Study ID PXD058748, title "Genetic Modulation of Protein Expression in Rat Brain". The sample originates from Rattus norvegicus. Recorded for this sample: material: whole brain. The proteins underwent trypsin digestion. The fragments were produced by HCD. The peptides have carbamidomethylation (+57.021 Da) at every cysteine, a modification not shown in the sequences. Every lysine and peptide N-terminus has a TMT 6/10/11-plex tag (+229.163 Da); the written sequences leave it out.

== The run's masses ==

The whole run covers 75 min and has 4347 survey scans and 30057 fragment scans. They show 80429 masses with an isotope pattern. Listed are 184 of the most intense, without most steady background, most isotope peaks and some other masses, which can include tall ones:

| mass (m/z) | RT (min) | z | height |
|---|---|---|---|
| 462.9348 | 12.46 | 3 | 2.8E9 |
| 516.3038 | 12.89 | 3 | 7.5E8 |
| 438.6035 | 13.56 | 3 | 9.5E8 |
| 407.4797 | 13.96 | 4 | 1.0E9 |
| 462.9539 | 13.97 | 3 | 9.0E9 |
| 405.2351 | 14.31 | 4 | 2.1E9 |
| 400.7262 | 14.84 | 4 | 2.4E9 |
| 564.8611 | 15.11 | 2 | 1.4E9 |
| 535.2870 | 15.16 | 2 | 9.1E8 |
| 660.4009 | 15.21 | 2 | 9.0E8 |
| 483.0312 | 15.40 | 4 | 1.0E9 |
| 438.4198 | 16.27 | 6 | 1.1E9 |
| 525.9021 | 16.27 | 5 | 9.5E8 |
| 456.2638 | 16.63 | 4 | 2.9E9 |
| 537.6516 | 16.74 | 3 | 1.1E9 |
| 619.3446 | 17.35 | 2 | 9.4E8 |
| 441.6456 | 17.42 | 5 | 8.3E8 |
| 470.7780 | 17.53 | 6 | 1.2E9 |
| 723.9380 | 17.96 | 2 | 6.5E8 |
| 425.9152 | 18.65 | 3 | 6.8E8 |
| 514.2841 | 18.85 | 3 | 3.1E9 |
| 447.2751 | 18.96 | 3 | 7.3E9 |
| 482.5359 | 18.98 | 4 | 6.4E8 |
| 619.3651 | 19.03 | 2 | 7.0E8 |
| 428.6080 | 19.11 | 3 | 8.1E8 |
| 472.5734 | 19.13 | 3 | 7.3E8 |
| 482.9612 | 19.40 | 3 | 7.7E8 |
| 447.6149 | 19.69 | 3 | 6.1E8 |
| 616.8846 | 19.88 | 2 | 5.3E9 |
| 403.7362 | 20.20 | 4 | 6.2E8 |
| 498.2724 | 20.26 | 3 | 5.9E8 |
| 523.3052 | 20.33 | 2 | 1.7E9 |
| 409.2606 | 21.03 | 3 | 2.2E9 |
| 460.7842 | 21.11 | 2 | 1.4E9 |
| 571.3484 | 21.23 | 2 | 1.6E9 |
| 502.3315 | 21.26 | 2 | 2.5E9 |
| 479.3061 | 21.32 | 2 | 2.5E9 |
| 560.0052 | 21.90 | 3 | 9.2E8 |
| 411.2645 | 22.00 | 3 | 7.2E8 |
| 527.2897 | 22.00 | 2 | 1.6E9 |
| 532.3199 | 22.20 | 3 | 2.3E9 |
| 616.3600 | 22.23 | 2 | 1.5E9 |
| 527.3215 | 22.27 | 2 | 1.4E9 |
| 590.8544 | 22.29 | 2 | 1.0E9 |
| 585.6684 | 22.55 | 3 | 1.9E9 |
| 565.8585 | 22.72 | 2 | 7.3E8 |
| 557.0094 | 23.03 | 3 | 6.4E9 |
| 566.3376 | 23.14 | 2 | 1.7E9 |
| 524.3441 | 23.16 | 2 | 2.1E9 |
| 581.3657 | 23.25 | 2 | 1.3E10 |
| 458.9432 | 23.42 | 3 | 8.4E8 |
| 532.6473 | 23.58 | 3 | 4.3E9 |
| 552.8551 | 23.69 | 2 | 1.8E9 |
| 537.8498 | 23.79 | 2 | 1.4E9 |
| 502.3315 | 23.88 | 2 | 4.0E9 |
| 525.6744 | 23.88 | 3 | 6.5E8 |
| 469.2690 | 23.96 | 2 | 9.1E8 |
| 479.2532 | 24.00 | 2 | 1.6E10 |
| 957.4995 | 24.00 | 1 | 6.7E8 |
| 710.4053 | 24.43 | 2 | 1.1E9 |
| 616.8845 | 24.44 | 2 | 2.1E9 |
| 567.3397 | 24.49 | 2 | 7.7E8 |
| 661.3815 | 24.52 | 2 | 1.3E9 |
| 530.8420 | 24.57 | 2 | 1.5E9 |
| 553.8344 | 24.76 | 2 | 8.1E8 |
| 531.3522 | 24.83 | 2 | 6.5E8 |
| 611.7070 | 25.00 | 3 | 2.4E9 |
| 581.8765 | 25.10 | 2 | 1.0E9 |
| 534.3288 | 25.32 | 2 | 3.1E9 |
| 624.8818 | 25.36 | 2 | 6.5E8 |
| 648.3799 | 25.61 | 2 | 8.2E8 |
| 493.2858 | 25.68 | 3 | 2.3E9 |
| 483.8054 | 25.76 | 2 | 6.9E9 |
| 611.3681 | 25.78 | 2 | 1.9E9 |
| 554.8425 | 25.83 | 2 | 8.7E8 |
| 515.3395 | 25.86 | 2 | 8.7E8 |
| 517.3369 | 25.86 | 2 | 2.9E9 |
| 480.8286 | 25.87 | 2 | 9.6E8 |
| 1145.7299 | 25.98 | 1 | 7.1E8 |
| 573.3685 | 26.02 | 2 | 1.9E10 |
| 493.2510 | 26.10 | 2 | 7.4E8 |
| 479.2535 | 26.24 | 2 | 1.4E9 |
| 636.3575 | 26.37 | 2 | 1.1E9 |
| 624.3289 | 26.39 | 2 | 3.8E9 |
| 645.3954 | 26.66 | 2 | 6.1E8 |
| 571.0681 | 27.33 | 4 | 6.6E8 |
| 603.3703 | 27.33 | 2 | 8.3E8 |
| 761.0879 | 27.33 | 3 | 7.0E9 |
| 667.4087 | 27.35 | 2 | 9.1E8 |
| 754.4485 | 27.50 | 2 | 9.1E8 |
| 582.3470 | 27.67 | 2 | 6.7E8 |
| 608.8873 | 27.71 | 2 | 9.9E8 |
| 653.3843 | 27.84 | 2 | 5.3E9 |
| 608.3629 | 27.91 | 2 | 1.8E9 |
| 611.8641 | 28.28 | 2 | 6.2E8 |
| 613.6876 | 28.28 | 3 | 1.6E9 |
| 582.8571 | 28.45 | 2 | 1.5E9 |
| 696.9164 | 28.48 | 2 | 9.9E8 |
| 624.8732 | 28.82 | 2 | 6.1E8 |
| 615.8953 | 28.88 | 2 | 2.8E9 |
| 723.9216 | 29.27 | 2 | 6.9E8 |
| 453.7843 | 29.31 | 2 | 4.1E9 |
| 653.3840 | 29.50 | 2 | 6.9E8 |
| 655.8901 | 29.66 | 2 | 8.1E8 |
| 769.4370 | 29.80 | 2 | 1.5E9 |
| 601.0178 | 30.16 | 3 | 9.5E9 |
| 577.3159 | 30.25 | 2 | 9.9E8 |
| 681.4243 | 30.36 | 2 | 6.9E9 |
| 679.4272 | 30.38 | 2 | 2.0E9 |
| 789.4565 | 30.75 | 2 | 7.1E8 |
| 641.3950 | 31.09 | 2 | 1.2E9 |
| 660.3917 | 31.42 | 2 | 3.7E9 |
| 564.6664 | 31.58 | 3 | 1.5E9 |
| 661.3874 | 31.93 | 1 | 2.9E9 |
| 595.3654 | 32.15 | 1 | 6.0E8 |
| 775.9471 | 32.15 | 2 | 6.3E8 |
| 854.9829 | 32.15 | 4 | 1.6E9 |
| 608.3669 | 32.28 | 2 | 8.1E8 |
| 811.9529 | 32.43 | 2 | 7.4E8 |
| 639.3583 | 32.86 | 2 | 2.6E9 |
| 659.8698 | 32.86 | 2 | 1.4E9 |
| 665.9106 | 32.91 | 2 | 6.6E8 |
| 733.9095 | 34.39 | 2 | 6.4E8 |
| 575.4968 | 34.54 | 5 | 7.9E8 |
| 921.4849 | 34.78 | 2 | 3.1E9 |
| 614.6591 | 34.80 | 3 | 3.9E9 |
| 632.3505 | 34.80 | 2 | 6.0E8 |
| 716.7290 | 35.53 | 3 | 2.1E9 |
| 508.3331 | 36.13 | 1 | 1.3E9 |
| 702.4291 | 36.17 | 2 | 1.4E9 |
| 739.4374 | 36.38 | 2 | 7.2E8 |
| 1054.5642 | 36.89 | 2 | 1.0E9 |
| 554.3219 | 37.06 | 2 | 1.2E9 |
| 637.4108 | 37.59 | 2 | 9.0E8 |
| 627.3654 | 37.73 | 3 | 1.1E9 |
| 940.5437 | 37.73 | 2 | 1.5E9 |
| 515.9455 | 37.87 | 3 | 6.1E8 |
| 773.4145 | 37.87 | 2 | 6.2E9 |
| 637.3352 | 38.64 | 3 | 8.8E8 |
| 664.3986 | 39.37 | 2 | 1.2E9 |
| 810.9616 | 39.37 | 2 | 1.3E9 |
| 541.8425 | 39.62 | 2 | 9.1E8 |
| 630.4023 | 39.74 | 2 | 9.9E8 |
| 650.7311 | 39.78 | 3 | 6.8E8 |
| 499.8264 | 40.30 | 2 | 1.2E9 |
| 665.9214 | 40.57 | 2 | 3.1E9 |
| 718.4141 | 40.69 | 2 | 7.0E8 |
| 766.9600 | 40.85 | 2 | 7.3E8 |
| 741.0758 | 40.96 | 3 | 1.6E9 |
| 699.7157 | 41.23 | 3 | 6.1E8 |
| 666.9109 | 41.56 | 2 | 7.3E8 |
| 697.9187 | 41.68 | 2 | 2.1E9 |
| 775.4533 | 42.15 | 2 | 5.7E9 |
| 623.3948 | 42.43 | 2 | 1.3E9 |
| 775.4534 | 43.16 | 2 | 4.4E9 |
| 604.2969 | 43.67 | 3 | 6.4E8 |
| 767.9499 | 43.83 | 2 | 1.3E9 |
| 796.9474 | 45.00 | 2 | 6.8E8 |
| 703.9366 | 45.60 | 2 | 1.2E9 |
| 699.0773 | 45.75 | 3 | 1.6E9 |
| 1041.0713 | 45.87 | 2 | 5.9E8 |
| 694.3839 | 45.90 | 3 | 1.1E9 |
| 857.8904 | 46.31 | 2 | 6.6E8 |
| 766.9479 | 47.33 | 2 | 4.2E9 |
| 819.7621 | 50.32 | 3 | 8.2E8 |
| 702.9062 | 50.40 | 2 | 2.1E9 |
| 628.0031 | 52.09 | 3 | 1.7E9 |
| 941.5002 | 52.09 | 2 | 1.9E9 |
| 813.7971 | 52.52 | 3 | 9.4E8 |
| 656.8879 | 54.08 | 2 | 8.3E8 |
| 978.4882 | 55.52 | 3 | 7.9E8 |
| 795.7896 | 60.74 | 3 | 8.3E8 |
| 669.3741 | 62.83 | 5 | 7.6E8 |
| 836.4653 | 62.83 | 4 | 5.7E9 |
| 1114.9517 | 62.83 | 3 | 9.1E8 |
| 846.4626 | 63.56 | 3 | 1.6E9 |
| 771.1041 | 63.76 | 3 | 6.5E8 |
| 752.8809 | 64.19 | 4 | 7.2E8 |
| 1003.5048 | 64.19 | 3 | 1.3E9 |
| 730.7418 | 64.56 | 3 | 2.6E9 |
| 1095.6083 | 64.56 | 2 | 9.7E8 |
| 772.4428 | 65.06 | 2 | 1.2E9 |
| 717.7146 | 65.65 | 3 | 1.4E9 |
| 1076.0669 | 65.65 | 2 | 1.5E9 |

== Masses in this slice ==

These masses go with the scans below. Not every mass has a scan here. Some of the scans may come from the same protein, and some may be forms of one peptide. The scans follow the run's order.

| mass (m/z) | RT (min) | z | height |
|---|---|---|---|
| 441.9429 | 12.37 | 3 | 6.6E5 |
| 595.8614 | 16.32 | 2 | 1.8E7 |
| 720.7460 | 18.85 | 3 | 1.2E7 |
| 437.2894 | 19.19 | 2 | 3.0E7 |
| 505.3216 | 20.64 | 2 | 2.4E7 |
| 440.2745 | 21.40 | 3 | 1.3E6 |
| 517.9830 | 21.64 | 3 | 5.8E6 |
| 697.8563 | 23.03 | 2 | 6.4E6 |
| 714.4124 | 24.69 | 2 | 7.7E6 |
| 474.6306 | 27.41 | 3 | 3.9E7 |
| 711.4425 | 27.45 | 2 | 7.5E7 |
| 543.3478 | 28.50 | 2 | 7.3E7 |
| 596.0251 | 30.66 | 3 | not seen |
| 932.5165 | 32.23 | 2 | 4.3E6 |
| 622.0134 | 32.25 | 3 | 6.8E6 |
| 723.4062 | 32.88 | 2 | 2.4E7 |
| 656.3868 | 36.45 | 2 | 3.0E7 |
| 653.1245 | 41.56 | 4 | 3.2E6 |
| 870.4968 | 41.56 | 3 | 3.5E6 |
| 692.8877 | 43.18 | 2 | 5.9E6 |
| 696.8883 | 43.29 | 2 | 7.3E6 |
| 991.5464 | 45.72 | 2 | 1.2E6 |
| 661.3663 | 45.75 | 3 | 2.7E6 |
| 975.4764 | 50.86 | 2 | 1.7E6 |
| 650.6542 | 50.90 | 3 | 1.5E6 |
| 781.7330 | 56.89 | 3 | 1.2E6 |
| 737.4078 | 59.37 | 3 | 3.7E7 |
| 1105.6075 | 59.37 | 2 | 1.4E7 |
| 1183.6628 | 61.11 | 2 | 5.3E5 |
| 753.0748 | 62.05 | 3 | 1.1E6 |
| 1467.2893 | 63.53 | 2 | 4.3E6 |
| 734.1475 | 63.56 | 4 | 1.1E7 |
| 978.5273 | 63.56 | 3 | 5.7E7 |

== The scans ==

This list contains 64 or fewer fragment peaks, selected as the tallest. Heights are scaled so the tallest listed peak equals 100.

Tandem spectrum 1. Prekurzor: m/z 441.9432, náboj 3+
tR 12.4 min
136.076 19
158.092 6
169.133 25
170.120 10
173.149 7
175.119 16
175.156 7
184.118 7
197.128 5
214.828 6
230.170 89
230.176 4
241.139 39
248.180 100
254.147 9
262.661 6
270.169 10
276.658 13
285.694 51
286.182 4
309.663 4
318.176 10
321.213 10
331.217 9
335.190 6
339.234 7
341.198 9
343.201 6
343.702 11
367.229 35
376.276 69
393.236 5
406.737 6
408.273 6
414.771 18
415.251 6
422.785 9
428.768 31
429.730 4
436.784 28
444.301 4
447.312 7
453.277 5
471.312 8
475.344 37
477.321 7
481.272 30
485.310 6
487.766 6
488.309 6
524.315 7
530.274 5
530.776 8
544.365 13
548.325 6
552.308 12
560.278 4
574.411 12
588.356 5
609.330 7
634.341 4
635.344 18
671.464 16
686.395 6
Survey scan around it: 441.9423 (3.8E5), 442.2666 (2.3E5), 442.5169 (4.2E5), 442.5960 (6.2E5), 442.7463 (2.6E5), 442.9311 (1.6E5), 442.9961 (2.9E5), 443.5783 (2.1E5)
Ions assigned:
ion	m/z
y1 +K	376.276
y2 +V	475.344
y3 +V	574.411
y4 +P	671.464
b1 +H	367.229
b1²⁺	184.118
b2 +N	481.272
b2²⁺	241.139
b3 +A	552.308
b3²⁺	276.658
b4-H2O	635.344
b4-H2O²⁺	318.176
a1	339.234
a2	453.277
a3	524.315
cleaved tag	230.170
Candidates:
1. HNATPVVK (confident, 99%)
Source protein: Metabotropic glutamate receptor 2 (Grm2, P31421)

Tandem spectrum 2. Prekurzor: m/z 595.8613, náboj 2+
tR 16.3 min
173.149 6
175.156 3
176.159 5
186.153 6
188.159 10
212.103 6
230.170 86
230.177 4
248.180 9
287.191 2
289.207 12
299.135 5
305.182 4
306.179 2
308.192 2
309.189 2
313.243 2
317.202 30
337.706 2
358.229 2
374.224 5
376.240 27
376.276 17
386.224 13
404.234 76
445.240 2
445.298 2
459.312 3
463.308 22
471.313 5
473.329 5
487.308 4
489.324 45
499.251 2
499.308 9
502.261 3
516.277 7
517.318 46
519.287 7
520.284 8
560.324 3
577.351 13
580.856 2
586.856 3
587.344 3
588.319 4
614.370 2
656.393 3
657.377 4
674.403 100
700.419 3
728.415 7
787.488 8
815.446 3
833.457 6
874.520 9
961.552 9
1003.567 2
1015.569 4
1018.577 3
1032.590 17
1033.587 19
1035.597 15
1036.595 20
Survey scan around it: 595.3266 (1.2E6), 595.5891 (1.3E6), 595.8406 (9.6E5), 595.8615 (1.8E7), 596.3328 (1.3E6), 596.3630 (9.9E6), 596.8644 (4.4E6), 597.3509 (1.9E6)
Ions assigned:
ion	m/z
y1 +K	376.276
y2 +S	463.308
y3 +N	577.351
y4 +P	674.403
y4²⁺	337.706
y5 +L	787.488
y6 +S	874.520
b1 +S	317.202
b2 +S	404.234
b3 +L	517.318
b4 +P	614.370
b5 +N	728.415
b6 +S	815.446
y2-H2O	445.298
y3-NH3	560.324
y4-H2O	656.393
y4-NH3	657.377
b2-H2O	386.224
b3-H2O	499.308
a1	289.207
a2	376.240
a3	489.324
a5	700.419
parent-H2O²⁺	586.856
parent-NH3²⁺	587.344
int. PN	212.103
int. PNS	299.135
cleaved tag	230.170
Candidates:
1. SSLPNSK (confident, 99%)
Source protein: protein-tyrosine-phosphatase (Ptprd, A0ABK0LD14)

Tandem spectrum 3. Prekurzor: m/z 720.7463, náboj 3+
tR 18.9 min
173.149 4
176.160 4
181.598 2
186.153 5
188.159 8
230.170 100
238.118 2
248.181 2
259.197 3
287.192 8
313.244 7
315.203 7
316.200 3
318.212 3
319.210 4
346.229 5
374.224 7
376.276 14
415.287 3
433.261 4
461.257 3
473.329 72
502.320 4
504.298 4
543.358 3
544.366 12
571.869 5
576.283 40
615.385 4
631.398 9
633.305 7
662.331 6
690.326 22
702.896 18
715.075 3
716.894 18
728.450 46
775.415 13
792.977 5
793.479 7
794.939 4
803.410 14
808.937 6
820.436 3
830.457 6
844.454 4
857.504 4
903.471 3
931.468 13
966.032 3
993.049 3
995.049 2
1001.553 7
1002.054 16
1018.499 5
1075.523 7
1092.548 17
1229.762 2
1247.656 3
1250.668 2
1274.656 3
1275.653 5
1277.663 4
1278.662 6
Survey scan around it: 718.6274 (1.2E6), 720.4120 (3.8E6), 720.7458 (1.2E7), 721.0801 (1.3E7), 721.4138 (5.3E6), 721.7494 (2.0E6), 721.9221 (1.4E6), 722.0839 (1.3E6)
Ions assigned:
ion	m/z
y1 +K	376.276
y2 +P	473.329
y3 +A	544.366
y4 +S	631.398
y4²⁺	316.200
y5 +P	728.450
y6²⁺ +K	543.358
y7²⁺ +G	571.869
y8 +S	1229.762
y8²⁺	615.385
y12²⁺	792.977
b1 +G	287.192
b2 +S	374.224
b3 +S	461.257
b4 +D	576.283
b5 +G	633.305
b6 +G	690.326
b7 +L	803.410
b8 +Q	931.468
b9 +S	1018.499
b10 +G	1075.523
b11²⁺ +K	716.894
b13²⁺ +PS	808.937
b14²⁺ +A	844.454
a1	259.197
a2	346.229
a3	433.261
a6	662.331
a7	775.415
a8	903.471
parent-NH3³⁺	715.075
int. GK	415.287
int. SGK	502.320
cleaved tag	230.170
y12²⁺ isotope	793.479
Candidates:
1. GSSDGGLQSGKPSAPK (confident, 99%)
Source protein: Proline-, glutamic acid- and leucine-rich protein 1 (Pelp1, Q56B11)

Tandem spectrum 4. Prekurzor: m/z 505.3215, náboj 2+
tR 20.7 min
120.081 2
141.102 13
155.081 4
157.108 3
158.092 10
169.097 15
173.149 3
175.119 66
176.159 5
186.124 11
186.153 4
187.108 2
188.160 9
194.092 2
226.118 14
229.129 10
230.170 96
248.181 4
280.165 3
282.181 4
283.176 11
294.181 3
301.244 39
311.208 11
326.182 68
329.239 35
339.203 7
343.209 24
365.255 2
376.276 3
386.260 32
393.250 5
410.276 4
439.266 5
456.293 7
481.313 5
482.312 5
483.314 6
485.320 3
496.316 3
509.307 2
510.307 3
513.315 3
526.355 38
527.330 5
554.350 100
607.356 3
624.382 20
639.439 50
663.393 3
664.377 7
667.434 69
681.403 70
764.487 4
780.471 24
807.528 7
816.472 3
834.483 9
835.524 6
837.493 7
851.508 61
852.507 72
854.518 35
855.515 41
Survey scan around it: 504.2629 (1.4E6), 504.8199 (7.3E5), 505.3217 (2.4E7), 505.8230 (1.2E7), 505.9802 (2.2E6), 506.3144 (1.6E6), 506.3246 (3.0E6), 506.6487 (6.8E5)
Ions assigned:
ion	m/z
y1 +R	175.119
y3 +PA	343.209
y4 +L	456.293
y5 +A	527.330
y6 +P	624.382
y7 +G	681.403
b1 +V	329.239
b2 +G	386.260
b3 +P	483.314
b4 +A	554.350
b5 +L	667.434
b6 +P	764.487
b7 +A	835.524
y1-H2O	157.108
y1-NH3	158.092
y2-NH3	229.129
y3-NH3	326.182
y4-NH3	439.266
y5-NH3	510.307
y6-NH3	607.356
y7-NH3	664.377
a1	301.244
a4	526.355
a5	639.439
a7	807.528
parent-H2O²⁺	496.316
int. PA-CO	141.102
int. GP	155.081
int. PA	169.097
int. GPA	226.118
int. PAL	282.181
int. GPAL	339.203
cleaved tag	230.170
Candidates:
1. VGPALPAR (confident, 99%)
Source protein: Potassium/sodium hyperpolarization-activated cyclic nucleotide-gated channel 2 (Hcn2, Q9JKA9)

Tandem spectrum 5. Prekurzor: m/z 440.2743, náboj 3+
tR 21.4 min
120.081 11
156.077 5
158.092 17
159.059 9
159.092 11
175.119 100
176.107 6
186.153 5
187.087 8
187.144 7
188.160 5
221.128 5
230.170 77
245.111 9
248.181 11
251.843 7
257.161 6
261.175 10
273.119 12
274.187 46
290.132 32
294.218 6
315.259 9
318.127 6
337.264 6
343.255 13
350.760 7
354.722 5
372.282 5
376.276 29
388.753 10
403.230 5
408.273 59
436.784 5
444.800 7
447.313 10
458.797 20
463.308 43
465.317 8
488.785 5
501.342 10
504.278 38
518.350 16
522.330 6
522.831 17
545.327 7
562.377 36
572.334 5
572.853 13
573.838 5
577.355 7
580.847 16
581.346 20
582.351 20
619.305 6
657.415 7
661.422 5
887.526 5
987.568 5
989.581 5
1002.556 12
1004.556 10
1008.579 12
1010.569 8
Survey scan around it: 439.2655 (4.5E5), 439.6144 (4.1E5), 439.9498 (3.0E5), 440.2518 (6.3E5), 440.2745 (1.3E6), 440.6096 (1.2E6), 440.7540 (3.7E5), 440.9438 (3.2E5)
Ions assigned:
ion	m/z
y1 +R	175.119
y3 +LD	403.230
y4 +T	504.278
y5 +D	619.305
y6²⁺ +K	488.785
b1 +L	343.255
b2²⁺ +K	350.760
b3²⁺ +D	408.273
b4²⁺ +T	458.797
b6²⁺ +LD	572.853
y1-NH3	158.092
y2-NH3	273.119
a1	315.259
cleaved tag	230.170
Candidates:
1. LKDTLDR (confident, 98%)
Source protein: Phosphodiesterase (Pde8a, Q76KC6)

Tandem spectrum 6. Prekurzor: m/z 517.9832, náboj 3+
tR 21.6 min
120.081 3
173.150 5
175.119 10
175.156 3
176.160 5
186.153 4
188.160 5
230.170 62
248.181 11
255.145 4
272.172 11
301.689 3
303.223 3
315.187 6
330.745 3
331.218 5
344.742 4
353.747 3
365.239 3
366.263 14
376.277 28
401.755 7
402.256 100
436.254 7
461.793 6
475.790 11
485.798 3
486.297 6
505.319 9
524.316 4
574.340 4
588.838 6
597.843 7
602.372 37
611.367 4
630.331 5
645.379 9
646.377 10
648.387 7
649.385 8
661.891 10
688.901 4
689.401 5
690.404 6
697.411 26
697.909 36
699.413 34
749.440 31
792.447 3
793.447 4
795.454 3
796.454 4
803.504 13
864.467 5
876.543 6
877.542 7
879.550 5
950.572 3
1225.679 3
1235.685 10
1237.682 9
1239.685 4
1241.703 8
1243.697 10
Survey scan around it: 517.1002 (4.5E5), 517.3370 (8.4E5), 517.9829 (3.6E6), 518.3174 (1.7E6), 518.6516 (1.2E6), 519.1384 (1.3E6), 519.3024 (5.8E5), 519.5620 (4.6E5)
Ions assigned:
ion	m/z
y1 +K	376.277
y2 +E	505.319
y3 +P	602.372
y3²⁺	301.689
y4 +F	749.440
y5 +D	864.467
y6²⁺ +K	611.367
b1 +T	331.218
b2²⁺ +K	344.742
b3 +D	803.504
b3²⁺	402.256
b4 +F	950.572
b4²⁺	475.790
b5²⁺ +P	524.316
b6²⁺ +E	588.838
a1	303.223
imm. F	120.081
cleaved tag	230.170
Candidates:
1. TKDFPEK (confident, 99%)
Source protein: Large ribosomal subunit protein mL45 (Mrpl45, A0A8I5ZTB9)

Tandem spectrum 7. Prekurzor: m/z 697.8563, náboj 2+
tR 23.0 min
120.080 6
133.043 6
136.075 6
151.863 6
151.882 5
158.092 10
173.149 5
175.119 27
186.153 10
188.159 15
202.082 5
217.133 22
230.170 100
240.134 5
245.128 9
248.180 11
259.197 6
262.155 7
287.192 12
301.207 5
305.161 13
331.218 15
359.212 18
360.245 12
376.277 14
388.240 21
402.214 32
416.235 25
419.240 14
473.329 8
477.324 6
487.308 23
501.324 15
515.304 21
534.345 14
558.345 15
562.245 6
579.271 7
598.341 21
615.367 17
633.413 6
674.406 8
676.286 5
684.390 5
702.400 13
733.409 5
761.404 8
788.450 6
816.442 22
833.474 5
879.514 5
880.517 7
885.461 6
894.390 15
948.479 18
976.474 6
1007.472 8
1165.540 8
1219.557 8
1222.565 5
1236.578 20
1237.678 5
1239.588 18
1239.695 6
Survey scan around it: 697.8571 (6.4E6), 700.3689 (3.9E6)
Ions assigned:
ion	m/z
y1 +R	175.119
y3 +PF	419.240
y4 +C	579.271
y8	894.390
y9 +L	1007.472
b1 +G	287.192
b2 +T	388.240
b3 +L	501.324
b4 +G	558.345
b5 +G	615.367
b6 +S	702.400
b7 +N	816.442
b8 +C	976.474
y1-NH3	158.092
y2-NH3	305.161
y3-NH3	402.214
y4-NH3	562.245
y5-NH3	676.286
b6-H2O	684.390
a1	259.197
a2	360.245
a3	473.329
a6	674.406
a7	788.450
a8	948.479
int. GGS	202.082
imm. F	120.080
imm. C(cam)	133.043
cleaved tag	230.170
Candidates:
1. GTLGGSNCPFR (confident, 99%)
Source protein: Heme oxygenase 2 (Hmox2, P23711)

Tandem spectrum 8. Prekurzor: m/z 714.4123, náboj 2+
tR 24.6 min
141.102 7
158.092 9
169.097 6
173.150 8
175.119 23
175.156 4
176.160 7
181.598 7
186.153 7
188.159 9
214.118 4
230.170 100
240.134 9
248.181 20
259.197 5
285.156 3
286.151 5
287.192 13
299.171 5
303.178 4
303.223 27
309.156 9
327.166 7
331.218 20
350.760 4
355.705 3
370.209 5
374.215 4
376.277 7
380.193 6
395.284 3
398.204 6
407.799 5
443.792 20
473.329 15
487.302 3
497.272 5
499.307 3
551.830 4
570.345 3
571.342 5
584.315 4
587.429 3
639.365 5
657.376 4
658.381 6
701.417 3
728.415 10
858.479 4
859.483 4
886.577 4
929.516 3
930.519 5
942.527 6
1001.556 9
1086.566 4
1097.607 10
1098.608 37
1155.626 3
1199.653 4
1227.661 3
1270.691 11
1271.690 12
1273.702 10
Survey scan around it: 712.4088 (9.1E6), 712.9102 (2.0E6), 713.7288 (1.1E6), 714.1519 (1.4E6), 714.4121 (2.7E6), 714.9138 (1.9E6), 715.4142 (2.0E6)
Ions assigned:
ion	m/z
y1 +R	175.119
y3 +GA	303.178
y4 +A	374.215
y5 +L	487.302
y9	858.479
y10 +A	929.516
y12 +PA	1097.607
b1 +T	331.218
b3 +PA	499.307
b4 +A	570.345
b5 +S	657.376
b6 +A	728.415
y1-NH3	158.092
y3-NH3	286.151
y6-NH3	584.315
b5-H2O	639.365
a1	303.223
int. PAA	240.134
int. AVN	285.156
int. NLA	299.171
int. PAAS	327.166
int. PAASA	398.204
int. PAASAV	497.272
cleaved tag	230.170
y9 isotope	859.483
Candidates:
1. TPAASAVNLAGAR (confident, 99%)
Source protein: Serine/arginine repetitive matrix 2 (Srrm2, A0A8I6A2Y2)

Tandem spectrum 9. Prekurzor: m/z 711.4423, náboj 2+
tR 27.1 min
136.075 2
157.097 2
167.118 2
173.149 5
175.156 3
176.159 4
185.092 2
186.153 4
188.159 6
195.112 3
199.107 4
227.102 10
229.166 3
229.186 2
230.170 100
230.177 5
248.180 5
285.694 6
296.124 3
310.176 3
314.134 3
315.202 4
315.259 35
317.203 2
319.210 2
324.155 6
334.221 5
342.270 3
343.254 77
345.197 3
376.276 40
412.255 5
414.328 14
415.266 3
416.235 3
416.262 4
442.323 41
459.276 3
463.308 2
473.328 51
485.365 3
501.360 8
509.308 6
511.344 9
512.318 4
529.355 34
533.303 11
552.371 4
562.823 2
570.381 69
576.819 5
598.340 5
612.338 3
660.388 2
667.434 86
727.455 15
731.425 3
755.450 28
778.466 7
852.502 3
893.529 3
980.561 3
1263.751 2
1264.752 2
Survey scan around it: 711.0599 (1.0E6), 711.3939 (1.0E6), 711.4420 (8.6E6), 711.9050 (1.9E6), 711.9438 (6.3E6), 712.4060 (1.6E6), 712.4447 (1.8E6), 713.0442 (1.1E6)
Ions assigned:
ion	m/z
y1 +K	376.276
y2 +P	473.328
y3 +P	570.381
y4 +P	667.434
y4²⁺	334.221
y6 +PE	893.529
y7 +S	980.561
b1 +L	343.254
b2 +V	442.323
b3 +S	529.355
b5 +PE	755.450
b6 +P	852.502
y3-H2O	552.371
y5-H2O	778.466
b3-H2O	511.344
a1	315.259
a2	414.328
a3	501.360
a5	727.455
int. SP-CO	157.097
int. PP-CO	167.118
int. SP	185.092
int. PP	195.112
int. PE-CO	199.107
int. PE	227.102
int. SPE-H2O	296.124
int. SPE	314.134
int. PEP	324.155
cleaved tag	230.170
Candidates:
1. LVSPEPPPK (confident, 99%)
Source protein: Band 4.1-like protein 1 (Epb41l1, Q9WTP0)

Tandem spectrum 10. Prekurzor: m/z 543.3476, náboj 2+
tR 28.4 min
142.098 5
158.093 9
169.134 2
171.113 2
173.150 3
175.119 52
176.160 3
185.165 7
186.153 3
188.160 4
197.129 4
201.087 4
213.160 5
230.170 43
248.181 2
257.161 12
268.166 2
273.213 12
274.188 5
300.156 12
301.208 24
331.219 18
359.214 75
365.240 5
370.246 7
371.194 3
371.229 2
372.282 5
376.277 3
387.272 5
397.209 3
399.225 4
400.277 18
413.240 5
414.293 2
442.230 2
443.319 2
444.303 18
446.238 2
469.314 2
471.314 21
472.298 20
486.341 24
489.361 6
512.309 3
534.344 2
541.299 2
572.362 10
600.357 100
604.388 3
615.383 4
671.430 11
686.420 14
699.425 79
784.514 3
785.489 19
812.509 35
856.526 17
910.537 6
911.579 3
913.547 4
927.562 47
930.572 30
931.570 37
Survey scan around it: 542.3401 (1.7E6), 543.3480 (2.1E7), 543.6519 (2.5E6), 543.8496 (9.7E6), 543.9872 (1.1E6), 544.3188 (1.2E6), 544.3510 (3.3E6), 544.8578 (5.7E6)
Ions assigned:
ion	m/z
y1 +R	175.119
y2 +V	274.188
y3 +L	387.272
y4 +V	486.341
y5 +E	615.383
y6 +A	686.420
y7 +V	785.489
b1 +A	301.208
b2 +V	400.277
b3 +A	471.314
b4 +E	600.357
b5 +V	699.425
b6 +L	812.509
b7 +V	911.579
y1-NH3	158.093
y2-NH3	257.161
y3-NH3	370.246
y4-NH3	469.314
a1	273.213
a2	372.282
a3	443.319
a4	572.362
a5	671.430
a6	784.514
parent-H2O²⁺	534.344
int. VA	171.113
int. VL-CO	185.165
int. AE	201.087
int. VL	213.160
int. VAE	300.156
int. VAEV	399.225
int. AEVL	413.240
cleaved tag	230.170
Candidates:
1. AVAEVLVR (confident, 99%)
Source protein: Endophilin-A2 (Sh3gl1, O35964)

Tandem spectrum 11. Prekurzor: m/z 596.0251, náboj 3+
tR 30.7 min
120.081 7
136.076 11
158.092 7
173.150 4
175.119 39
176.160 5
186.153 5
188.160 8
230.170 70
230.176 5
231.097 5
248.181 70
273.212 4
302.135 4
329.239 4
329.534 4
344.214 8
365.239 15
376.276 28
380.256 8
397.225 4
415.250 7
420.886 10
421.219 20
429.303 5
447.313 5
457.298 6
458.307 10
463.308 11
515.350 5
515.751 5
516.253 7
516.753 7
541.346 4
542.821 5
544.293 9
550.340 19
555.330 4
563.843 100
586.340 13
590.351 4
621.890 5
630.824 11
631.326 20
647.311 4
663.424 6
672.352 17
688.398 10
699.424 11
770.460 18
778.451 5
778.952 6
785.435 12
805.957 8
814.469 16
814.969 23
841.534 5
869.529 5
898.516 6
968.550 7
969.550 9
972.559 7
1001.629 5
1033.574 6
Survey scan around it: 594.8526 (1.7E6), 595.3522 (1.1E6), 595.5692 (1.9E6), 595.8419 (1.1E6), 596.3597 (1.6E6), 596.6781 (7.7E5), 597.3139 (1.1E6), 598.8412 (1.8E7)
Ions assigned:
ion	m/z
y1 +R	175.119
y4²⁺ +NIK	380.256
y6 +LE	1001.629
y8²⁺ +QL	621.890
b2 +GQ	415.250
b3 +E	544.293
b4 +Q	672.352
b5 +L	785.435
b6 +L	898.516
y1-NH3	158.092
y2-NH3	515.350
parent-NH3³⁺	590.351
cleaved tag	230.170
Candidates:
1. GQEQLLENIKR (confident, 99%)
Source protein: Heat shock transcription factor 1 (Hsf1, A0A8I5Y5J6)

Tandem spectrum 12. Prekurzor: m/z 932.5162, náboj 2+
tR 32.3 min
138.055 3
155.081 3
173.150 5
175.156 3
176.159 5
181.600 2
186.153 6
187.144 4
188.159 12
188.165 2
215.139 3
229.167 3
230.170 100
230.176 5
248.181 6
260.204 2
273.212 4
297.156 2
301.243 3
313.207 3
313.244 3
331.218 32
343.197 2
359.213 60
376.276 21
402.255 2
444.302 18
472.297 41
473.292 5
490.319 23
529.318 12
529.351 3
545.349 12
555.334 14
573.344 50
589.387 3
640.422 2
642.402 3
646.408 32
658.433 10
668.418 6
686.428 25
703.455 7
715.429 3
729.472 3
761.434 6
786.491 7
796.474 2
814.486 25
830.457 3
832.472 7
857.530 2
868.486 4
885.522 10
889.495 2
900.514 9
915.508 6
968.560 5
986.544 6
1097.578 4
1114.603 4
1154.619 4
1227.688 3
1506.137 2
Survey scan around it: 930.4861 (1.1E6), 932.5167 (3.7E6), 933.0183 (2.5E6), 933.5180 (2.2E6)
Ions assigned:
ion	m/z
y1 +K	376.276
y2 +N	490.319
y3 +V	589.387
y4 +G	646.408
y5 +D	761.434
y6 +A	832.472
b1 +E	359.213
b2 +L	472.297
b3 +T	573.344
b4 +L	686.428
b5 +Q	814.486
b6 +A	885.522
y2-NH3	473.292
y7-CH4SO	915.508
y8-CH4SO	986.544
y9-CH4SO	1114.603
y10-CH4SO	1227.688
b3-H2O	555.334
b4-H2O	668.418
b5-H2O	796.474
b7-CH4SO	968.560
b9-CH4SO	1154.619
a1	331.218
a2	444.302
a3	545.349
a4	658.433
a5	786.491
a6	857.530
parent-CH4SO²⁺	900.514
int. LT-CO	187.144
int. LT	215.139
int. TLQ	343.197
cleaved tag	230.170
Candidates:
1. ELTLQAM[+15.9949]ADGVNK (confident, 99%)
Source protein: Neuroendocrine convertase 2 (Pcsk2, P28841)

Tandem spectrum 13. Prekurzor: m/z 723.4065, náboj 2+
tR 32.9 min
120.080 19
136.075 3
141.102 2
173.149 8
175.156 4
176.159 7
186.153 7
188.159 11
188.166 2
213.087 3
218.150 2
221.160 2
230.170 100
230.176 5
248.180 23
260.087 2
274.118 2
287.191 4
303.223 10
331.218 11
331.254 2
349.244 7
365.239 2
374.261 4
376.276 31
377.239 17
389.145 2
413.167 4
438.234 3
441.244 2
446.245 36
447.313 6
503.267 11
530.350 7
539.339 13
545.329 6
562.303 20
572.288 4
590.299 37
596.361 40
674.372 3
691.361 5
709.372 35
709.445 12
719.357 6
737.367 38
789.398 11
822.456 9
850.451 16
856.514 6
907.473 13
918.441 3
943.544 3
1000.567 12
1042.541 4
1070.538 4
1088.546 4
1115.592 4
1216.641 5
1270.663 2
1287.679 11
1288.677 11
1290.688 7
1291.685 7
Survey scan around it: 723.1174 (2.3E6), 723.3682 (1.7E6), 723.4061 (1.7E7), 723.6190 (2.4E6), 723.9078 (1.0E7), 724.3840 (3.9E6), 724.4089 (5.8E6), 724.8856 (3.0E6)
Ions assigned:
ion	m/z
y1 +K	376.276
y2 +Y	539.339
y3 +G	596.361
y4 +I	709.445
y5 +F	856.514
y6 +S	943.544
y7 +G	1000.567
y8 +D	1115.592
b1 +T	331.218
b2 +D	446.245
b3 +G	503.267
b4 +S	590.299
b5 +F	737.367
b6 +I	850.451
b7 +G	907.473
b8 +Y	1070.538
b4-H2O	572.288
b5-H2O	719.357
a1	303.223
a4	562.303
a5	709.372
a6	822.456
a8	1042.541
int. DGS	260.087
imm. F	120.080
imm. Y	136.075
cleaved tag	230.170
Candidates:
1. TDGSFIGYK (confident, 99%)
Source protein: RAC-gamma serine/threonine-protein kinase (Akt3, Q63484)

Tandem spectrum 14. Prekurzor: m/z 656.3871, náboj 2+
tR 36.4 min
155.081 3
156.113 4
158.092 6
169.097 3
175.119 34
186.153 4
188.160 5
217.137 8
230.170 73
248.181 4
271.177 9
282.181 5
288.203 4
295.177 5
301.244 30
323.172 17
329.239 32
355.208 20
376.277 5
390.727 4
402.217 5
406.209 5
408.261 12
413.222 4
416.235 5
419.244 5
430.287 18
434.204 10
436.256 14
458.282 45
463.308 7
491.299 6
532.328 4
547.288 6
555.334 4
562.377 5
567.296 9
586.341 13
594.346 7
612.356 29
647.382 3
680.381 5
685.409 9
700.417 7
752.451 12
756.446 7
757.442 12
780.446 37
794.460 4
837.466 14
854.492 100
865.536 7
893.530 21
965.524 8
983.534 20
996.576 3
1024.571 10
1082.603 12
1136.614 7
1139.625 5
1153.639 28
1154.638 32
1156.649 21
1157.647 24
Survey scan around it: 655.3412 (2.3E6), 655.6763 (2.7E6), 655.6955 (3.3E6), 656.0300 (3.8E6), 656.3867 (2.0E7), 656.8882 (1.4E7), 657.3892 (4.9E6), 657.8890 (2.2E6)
Ions assigned:
ion	m/z
y1 +R	175.119
y2 +L	288.203
y3 +M	419.244
y4 +L	532.328
y6 +PA	700.417
y7 +G	757.442
y8 +P	854.492
y9 +E	983.534
b1 +V	329.239
b2 +E	458.282
b3 +P	555.334
b4 +G	612.356
b6 +PA	780.446
b7 +L	893.530
b8 +M	1024.571
y1-NH3	158.092
y2-NH3	271.177
y3-NH3	402.217
y5-NH3	586.341
y8-NH3	837.466
y9-H2O	965.524
b4-H2O	594.346
a1	301.244
a2	430.287
a6	752.451
a7	865.536
a8	996.576
parent-H2O²⁺	647.382
int. PG	155.081
int. PA	169.097
int. PAL	282.181
int. PGPA	323.172
int. PALM	413.222
int. PGPAL	436.256
int. PGPALM	567.296
cleaved tag	230.170
Candidates:
1. VEPGPALMLR (confident, 99%)
Source protein: Phosphoribosylformylglycinamidine synthase (Pfas, D4AB17)

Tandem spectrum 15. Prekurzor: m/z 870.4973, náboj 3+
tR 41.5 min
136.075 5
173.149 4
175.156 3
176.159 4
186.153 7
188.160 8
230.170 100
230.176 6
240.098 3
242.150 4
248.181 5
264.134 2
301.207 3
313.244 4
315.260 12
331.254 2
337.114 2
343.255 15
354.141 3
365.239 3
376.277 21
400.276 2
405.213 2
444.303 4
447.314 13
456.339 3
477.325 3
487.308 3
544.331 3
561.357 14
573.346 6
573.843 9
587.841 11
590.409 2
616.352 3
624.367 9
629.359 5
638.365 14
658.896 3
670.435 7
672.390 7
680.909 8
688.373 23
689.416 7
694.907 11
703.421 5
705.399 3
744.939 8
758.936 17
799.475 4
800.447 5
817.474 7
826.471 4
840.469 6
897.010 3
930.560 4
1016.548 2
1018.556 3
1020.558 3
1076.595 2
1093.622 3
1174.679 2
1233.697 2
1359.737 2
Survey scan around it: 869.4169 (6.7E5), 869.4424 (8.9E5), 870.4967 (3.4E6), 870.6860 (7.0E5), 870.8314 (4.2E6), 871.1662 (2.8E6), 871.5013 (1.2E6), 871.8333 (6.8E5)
Ions assigned:
ion	m/z
y1 +K	376.277
y2 +A	447.314
y3 +N	561.357
y4 +Q	689.416
y5 +Q	817.474
y6 +L	930.560
y7 +Y	1093.622
b1 +L	343.255
b2 +T	444.303
b3 +E	573.346
b4 +D	688.373
b6 +KE	1174.679
b6²⁺	587.841
b7²⁺ +T	638.365
b8²⁺ +L	694.907
b9²⁺ +Q	758.936
b10²⁺ +Y	840.469
b11²⁺ +L	897.010
y3-NH3	544.331
y4-NH3	672.390
y5-NH3	800.447
y7-NH3	1076.595
b7-H2O²⁺	629.359
b13-NH3²⁺	1016.548
a1	315.260
int. LQ	242.150
int. LQY	405.213
int. KE	487.308
imm. Y	136.075
cleaved tag	230.170
Candidates:
1. LTEDKETLQYLQQNAK (confident, 99%)
Source protein: Gamma-tubulin complex component (Tubgcp2, A6HXD6)

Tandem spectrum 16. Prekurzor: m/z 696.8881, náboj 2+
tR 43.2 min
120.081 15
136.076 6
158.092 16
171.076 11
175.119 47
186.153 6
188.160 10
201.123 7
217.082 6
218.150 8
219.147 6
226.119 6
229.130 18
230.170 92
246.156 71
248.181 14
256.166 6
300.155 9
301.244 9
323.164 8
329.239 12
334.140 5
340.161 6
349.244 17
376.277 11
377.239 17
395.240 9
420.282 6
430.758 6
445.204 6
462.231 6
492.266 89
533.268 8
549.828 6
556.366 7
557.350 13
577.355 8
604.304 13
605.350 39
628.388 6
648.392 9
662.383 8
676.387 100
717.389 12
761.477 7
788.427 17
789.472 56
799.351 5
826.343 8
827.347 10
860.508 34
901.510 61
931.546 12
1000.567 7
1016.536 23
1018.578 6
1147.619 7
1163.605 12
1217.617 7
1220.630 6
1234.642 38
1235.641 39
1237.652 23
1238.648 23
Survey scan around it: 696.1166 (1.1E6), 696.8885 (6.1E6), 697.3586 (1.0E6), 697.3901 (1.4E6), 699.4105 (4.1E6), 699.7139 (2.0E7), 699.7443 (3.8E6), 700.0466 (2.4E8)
Ions assigned:
ion	m/z
y1 +R	175.119
y2 +A	246.156
y4 +SE	462.231
y5 +A	533.268
y6 +A	604.304
y7 +L	717.389
y8 +A	788.427
y9 +L	901.510
y10 +D	1016.536
b1 +F	377.239
b2 +D	492.266
b3 +L	605.350
b4 +A	676.387
b5 +L	789.472
b6 +A	860.508
b7 +A	931.546
b8 +S	1018.578
b9 +E	1147.619
y1-NH3	158.092
y2-NH3	229.130
y4-NH3	445.204
b8-H2O	1000.567
a1	349.244
a3	577.355
a4	648.392
a5	761.477
int. SE	217.082
int. ALA	256.166
int. DLA	300.155
imm. F	120.081
cleaved tag	230.170
Candidates:
1. FDLALAASEAR (confident, 99%)
Source protein: RNA polymerase-associated protein CTR9 homolog (Ctr9, G3V897)

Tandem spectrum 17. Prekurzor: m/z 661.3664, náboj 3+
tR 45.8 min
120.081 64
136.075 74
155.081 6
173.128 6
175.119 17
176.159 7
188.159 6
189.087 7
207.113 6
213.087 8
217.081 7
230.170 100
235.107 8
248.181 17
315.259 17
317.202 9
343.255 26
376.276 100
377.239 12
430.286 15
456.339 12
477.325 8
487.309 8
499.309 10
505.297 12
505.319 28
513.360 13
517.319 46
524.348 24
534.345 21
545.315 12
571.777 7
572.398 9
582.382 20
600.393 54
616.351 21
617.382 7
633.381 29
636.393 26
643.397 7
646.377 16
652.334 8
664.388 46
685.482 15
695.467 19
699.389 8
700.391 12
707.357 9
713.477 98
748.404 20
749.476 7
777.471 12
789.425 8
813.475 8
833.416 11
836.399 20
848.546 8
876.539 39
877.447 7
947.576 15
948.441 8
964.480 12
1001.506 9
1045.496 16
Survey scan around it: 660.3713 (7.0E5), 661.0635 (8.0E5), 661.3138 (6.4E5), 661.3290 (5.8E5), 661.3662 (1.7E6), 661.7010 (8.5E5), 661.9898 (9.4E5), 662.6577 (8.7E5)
Ions assigned:
ion	m/z
y1 +K	376.276
y2 +E	505.319
y3 +Q	633.381
y4 +D	748.404
y5 +E	877.447
y6 +S	964.480
b1 +I	343.255
b2 +L	456.339
b3 +G	513.360
b4 +S	600.393
b5 +L	713.477
b6 +Y	876.539
b7 +A	947.576
y2-H2O	487.309
y3-NH3	616.351
b4-H2O	582.382
b5-H2O	695.467
a1	315.259
a4	572.398
a5	685.482
a6	848.546
int. SE-CO	189.087
int. YA-CO	207.113
int. SE	217.081
int. YA	235.107
imm. Y	136.075
cleaved tag	230.170
Candidates:
1. ILGSLYAASEDQEK (confident, 99%)
Source protein: RNA polymerase-associated protein CTR9 homolog (Ctr9, G3V897)

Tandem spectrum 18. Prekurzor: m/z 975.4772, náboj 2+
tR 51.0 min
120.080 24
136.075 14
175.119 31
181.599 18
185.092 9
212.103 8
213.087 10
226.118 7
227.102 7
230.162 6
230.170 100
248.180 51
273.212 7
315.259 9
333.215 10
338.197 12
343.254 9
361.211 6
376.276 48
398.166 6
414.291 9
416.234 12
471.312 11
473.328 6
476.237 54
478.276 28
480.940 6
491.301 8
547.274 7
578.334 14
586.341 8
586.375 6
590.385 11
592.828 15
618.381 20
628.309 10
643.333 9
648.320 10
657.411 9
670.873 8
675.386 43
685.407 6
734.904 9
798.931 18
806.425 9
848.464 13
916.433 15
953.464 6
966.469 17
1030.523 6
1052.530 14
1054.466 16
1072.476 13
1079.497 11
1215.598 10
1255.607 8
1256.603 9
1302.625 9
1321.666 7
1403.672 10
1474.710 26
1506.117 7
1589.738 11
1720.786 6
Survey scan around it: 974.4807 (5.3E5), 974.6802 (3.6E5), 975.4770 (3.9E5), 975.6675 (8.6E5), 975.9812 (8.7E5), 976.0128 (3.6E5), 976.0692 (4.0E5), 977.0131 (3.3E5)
Ions assigned:
ion	m/z
y1 +R	175.119
y4 +FGV	478.276
y10	1052.530
y11 +Y	1215.598
y12 +S	1302.625
y13 +T	1403.672
y14 +A	1474.710
y15 +D	1589.738
b1 +M	361.211
b2 +D	476.237
b3 +A	547.274
b4 +T	648.320
b8	1072.476
b10 +IA	1256.603
b8-H2O	1054.466
a1	333.215
parent-H2O²⁺	966.469
imm. F	120.080
imm. Y	136.075
cleaved tag	230.170
Candidates:
1. MDATSYSSIASEFGVR (confident, 99%)
Source protein: Protein disulfide-isomerase TMX3 (Tmx3, M0R402)

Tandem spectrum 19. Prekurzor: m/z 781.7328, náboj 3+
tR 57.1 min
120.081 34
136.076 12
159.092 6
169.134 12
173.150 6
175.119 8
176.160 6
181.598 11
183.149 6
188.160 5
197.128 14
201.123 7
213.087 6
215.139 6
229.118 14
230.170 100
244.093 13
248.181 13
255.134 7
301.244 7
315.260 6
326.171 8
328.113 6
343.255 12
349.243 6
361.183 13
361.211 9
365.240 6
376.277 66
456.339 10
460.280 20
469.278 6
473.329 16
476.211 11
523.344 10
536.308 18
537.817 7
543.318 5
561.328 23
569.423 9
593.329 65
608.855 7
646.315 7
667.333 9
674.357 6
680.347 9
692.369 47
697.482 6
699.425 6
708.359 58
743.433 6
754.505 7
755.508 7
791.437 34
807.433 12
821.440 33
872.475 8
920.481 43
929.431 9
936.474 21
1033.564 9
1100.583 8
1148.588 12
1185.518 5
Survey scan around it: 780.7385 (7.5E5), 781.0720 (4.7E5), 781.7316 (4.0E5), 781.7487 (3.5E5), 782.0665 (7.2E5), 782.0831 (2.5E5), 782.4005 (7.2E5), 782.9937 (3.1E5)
Ions assigned:
ion	m/z
y1 +K	376.277
y2 +C	536.308
y3 +G	593.329
y4 +D	708.359
y5 +I	821.440
b1 +M	361.211
b2 +V	460.280
b3 +T	561.328
b4 +M	692.369
b5 +V	791.437
b6 +E	920.481
b7 +I	1033.564
b8 +D	1148.588
b3-H2O	543.318
b4-H2O	674.357
int. VT	201.123
int. VE	229.118
int. DQ	244.093
cleaved tag	230.170
Candidates:
1. MVTMVEIDQM[+15.9949]VIDGCK (confident, 99%)
Source protein: Spermine synthase (Sms, Q3MIE9)

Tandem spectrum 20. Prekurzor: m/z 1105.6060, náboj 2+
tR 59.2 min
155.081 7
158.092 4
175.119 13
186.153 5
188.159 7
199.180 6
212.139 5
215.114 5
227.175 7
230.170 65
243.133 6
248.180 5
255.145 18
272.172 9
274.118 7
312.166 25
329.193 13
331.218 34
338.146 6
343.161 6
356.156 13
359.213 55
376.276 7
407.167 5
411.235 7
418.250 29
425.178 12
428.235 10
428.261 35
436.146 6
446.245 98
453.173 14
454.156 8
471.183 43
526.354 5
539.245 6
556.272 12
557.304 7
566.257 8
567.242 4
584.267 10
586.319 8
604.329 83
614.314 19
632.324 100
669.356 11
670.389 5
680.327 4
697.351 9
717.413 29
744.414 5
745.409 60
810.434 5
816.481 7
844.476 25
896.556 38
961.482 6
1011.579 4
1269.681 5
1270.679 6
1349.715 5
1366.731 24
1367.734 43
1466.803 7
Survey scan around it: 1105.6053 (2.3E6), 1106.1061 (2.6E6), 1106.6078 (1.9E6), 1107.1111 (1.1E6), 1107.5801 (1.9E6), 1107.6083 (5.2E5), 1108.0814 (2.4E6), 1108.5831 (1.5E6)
Ions assigned:
ion	m/z
y1 +R	175.119
y2 +P	272.172
y3 +G	329.193
y4 +V	428.261
y5 +E	557.304
y6 +L	670.389
y8 +LL	896.556
y9 +D	1011.579
y12 +GSN	1269.681
y13 +P	1366.731
b1 +E	359.213
b2 +S	446.245
b3 +W	632.324
b4 +L	745.409
b5 +V	844.476
y1-NH3	158.092
y2-NH3	255.145
y3-NH3	312.166
y4-NH3	411.235
y13-NH3	1349.715
b2-H2O	428.235
b3-H2O	614.314
a1	331.218
a2	418.250
a3	604.329
a4	717.413
a5	816.481
int. PG	155.081
int. LL-CO	199.180
int. LL	227.175
int. LE	243.133
int. SW	274.118
int. NDL	343.161
int. PGSN	356.156
int. PGSND	471.183
int. PGSNDL	584.267
cleaved tag	230.170
y12 isotope	1270.679
Candidates:
1. ESWLVPGSNDLLLEVGPR (confident, 99%)
Source protein: Phosphoribosylformylglycinamidine synthase (Pfas, D4AB17)

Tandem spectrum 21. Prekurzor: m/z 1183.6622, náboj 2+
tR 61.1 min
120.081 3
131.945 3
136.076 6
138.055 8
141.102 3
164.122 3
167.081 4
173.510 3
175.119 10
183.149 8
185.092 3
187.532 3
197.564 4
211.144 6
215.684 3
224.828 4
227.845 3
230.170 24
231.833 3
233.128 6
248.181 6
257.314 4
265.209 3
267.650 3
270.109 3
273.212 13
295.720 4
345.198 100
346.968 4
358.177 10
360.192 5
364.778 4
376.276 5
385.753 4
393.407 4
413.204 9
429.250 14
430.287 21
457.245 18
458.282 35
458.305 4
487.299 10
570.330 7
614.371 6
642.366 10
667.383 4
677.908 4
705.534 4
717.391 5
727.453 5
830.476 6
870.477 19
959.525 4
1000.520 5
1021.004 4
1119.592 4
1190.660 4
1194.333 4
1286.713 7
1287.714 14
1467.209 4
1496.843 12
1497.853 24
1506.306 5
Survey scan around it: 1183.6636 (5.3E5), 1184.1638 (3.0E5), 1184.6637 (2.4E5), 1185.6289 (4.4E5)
Ions assigned:
ion	m/z
y1 +R	175.119
y4 +AQL	487.299
y6 +TE	717.391
y7 +L	830.476
y11	1286.713
y13 +PL	1496.843
b1 +D	345.198
b2 +L	458.282
b4 +PS	642.366
b6 +LD	870.477
a2	430.287
a4	614.371
int. PS-H2O	167.081
int. LP-CO	183.149
int. PS	185.092
int. LP	211.144
int. PPY	358.177
int. PYV	360.192
int. PSLD	413.204
int. PPYV	457.245
int. PPYVL	570.330
int. PLPPYV	667.383
imm. Y	136.076
cleaved tag	230.170
Candidates:
1. DLPSLDPLPPYVLTEAQLR (confident, 99%)
Source protein: Cytoplasmic tRNA 2-thiolation protein 2 (Ctu2, Q3B7U4)

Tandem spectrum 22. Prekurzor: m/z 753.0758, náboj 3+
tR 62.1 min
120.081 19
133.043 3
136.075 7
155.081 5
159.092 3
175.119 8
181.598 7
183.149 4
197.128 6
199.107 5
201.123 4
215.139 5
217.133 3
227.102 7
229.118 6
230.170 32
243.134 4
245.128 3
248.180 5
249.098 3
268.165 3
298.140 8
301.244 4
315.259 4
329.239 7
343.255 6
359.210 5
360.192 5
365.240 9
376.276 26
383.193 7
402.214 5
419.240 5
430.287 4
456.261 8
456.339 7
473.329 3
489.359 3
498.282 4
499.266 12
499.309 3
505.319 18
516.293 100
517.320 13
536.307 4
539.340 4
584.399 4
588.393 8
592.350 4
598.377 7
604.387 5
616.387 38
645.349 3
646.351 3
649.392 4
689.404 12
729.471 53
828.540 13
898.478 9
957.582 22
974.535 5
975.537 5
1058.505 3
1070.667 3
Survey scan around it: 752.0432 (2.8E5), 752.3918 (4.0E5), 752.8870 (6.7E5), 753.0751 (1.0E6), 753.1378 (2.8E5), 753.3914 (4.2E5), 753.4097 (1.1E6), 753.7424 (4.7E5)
Ions assigned:
ion	m/z
y1 +R	175.119
y3 +PF	419.240
y4 +P	516.293
y8	898.478
y9 +C	1058.505
b1 +V	329.239
b2 +T	430.287
b3 +S	517.320
b4 +V	616.387
b5 +I	729.471
b6 +V	828.540
b7 +E	957.582
b8 +L	1070.667
y3-NH3	402.214
y4-H2O	498.282
y4-NH3	499.266
b3-H2O	499.309
b4-H2O	598.377
a1	301.244
a4	588.393
int. PG	155.081
int. VE-CO	201.123
int. EL-CO	215.139
int. PF-CO	217.133
int. VE	229.118
int. EL	243.134
int. PF	245.128
int. PGL	268.165
int. PGLD	383.193
imm. F	120.081
imm. C(cam)	133.043
cleaved tag	230.170
Candidates:
1. VTSVIVELECPGLDPPFR (confident, 99%)
Source protein: Gremlin (Grem2, D3ZXD0)

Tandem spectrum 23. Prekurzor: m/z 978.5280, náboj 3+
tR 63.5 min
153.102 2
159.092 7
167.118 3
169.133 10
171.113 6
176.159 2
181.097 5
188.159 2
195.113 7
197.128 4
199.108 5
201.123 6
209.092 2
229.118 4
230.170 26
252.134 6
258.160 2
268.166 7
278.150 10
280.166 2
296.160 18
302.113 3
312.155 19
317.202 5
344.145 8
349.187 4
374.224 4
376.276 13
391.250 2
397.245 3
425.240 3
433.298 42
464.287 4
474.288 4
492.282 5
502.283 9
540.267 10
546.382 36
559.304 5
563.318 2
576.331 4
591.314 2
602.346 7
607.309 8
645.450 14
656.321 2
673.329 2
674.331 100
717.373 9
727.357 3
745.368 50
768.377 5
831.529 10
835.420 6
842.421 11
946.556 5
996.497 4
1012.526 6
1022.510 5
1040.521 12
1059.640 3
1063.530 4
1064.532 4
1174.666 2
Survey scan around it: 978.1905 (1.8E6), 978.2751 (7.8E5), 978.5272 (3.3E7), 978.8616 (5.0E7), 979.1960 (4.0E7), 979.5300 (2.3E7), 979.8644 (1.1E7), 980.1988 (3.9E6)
Ions assigned:
ion	m/z
y1 +K	376.276
y2 +G	433.298
y3 +L	546.382
y4 +V	645.450
y5 +W	831.529
y6 +D	946.556
y7 +L	1059.640
y8 +D	1174.666
b1 +S	317.202
b2 +G	374.224
b3 +Q	502.283
b4 +G	559.304
b5 +D	674.331
b6 +A	745.368
b7 +P	842.421
b9 +PT	1040.521
b5-H2O	656.321
b6-H2O	727.357
b9-H2O	1022.510
a3	474.288
a6	717.373
a9	1012.526
int. PP-CO	167.118
int. PV-CO	169.133
int. LG	171.113
int. PT-H2O	181.097
int. PP	195.113
int. PV	197.128
int. PT	199.108
int. DL-CO	201.123
int. DL	229.118
int. PPT-H2O	278.150
int. PPT	296.160
int. DW	302.113
int. PVD	312.155
int. DLD	344.145
int. PVDL	425.240
int. PPTPV	492.282
int. PVDLD	540.267
int. PPTPPT	591.314
int. PPTPVD	607.309
imm. W	159.092
cleaved tag	230.170
Candidates:
1. SGQGDAPPTPPTPVDLDLDWVLGK (confident, 99%)
Source protein: Phosphoribosylformylglycinamidine synthase (Pfas, D4AB17)

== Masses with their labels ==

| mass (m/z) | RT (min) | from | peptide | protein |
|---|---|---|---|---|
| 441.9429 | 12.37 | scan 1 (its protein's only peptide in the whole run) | HNATPVVK | Grm2 (rests on one peptide) |
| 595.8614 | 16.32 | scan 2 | SSLPNSK | Ptprd |
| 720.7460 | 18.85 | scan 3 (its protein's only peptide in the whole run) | GSSDGGLQSGKPSAPK | Pelp1 (rests on one peptide) |
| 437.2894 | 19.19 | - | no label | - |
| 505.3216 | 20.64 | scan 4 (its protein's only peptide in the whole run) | VGPALPAR | Hcn2 (rests on one peptide) |
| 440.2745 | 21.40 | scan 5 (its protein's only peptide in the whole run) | LKDTLDR | Pde8a (rests on one peptide) |
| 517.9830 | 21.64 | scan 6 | TKDFPEK | Mrpl45 |
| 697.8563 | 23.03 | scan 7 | GTLGGSNCPFR | Hmox2 |
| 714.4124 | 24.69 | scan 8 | TPAASAVNLAGAR | Srrm2 |
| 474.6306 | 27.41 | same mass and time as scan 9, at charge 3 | LVSPEPPPK | Epb41l1 |
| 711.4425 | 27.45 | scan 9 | LVSPEPPPK | Epb41l1 |
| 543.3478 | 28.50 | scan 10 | AVAEVLVR | Sh3gl1 |
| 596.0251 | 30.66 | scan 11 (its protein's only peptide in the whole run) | GQEQLLENIKR | Hsf1 (rests on one peptide) |
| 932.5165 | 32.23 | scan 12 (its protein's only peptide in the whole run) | ELTLQAM[+15.9949]ADGVNK | Pcsk2 (rests on one peptide) |
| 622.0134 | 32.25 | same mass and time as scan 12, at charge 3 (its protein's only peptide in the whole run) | ELTLQAM[+15.9949]ADGVNK | Pcsk2 (rests on one peptide) |
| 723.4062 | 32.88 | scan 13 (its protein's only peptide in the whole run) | TDGSFIGYK | Akt3 (rests on one peptide) |
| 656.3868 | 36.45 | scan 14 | VEPGPALMLR | Pfas |
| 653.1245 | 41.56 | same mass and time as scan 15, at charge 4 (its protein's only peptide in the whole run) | LTEDKETLQYLQQNAK | Tubgcp2 (rests on one peptide) |
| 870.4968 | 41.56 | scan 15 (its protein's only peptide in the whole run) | LTEDKETLQYLQQNAK | Tubgcp2 (rests on one peptide) |
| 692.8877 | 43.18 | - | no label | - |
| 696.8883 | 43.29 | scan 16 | FDLALAASEAR | Ctr9 |
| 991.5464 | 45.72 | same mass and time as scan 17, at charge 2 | ILGSLYAASEDQEK | Ctr9 |
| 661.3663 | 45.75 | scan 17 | ILGSLYAASEDQEK | Ctr9 |
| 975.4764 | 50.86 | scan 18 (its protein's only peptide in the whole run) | MDATSYSSIASEFGVR | Tmx3 (rests on one peptide) |
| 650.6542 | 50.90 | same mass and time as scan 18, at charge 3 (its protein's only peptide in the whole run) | MDATSYSSIASEFGVR | Tmx3 (rests on one peptide) |
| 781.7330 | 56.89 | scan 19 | MVTMVEIDQM[+15.9949]VIDGCK | Sms |
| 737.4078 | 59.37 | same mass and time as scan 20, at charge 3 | ESWLVPGSNDLLLEVGPR | Pfas |
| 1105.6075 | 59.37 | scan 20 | ESWLVPGSNDLLLEVGPR | Pfas |
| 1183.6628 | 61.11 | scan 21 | DLPSLDPLPPYVLTEAQLR | Ctu2 |
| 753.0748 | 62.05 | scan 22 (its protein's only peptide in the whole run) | VTSVIVELECPGLDPPFR | Grem2 (rests on one peptide) |
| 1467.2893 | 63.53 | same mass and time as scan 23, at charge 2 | SGQGDAPPTPPTPVDLDLDWVLGK | Pfas |
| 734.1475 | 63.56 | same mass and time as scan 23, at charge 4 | SGQGDAPPTPPTPVDLDLDWVLGK | Pfas |
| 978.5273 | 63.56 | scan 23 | SGQGDAPPTPPTPVDLDLDWVLGK | Pfas |

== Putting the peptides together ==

- Scans 14, 20 and 23: 3 peptides of Phosphoribosylformylglycinamidine synthase (Pfas, D4AB17). These scans cover residues 76-93, 611-634 and 1210-1219 of its 1337 residues.
- Scans 16 and 17: 2 peptides of RNA polymerase-associated protein CTR9 homolog (Ctr9, G3V897). These scans cover residues 380-393 and 805-815 of its 1173 residues.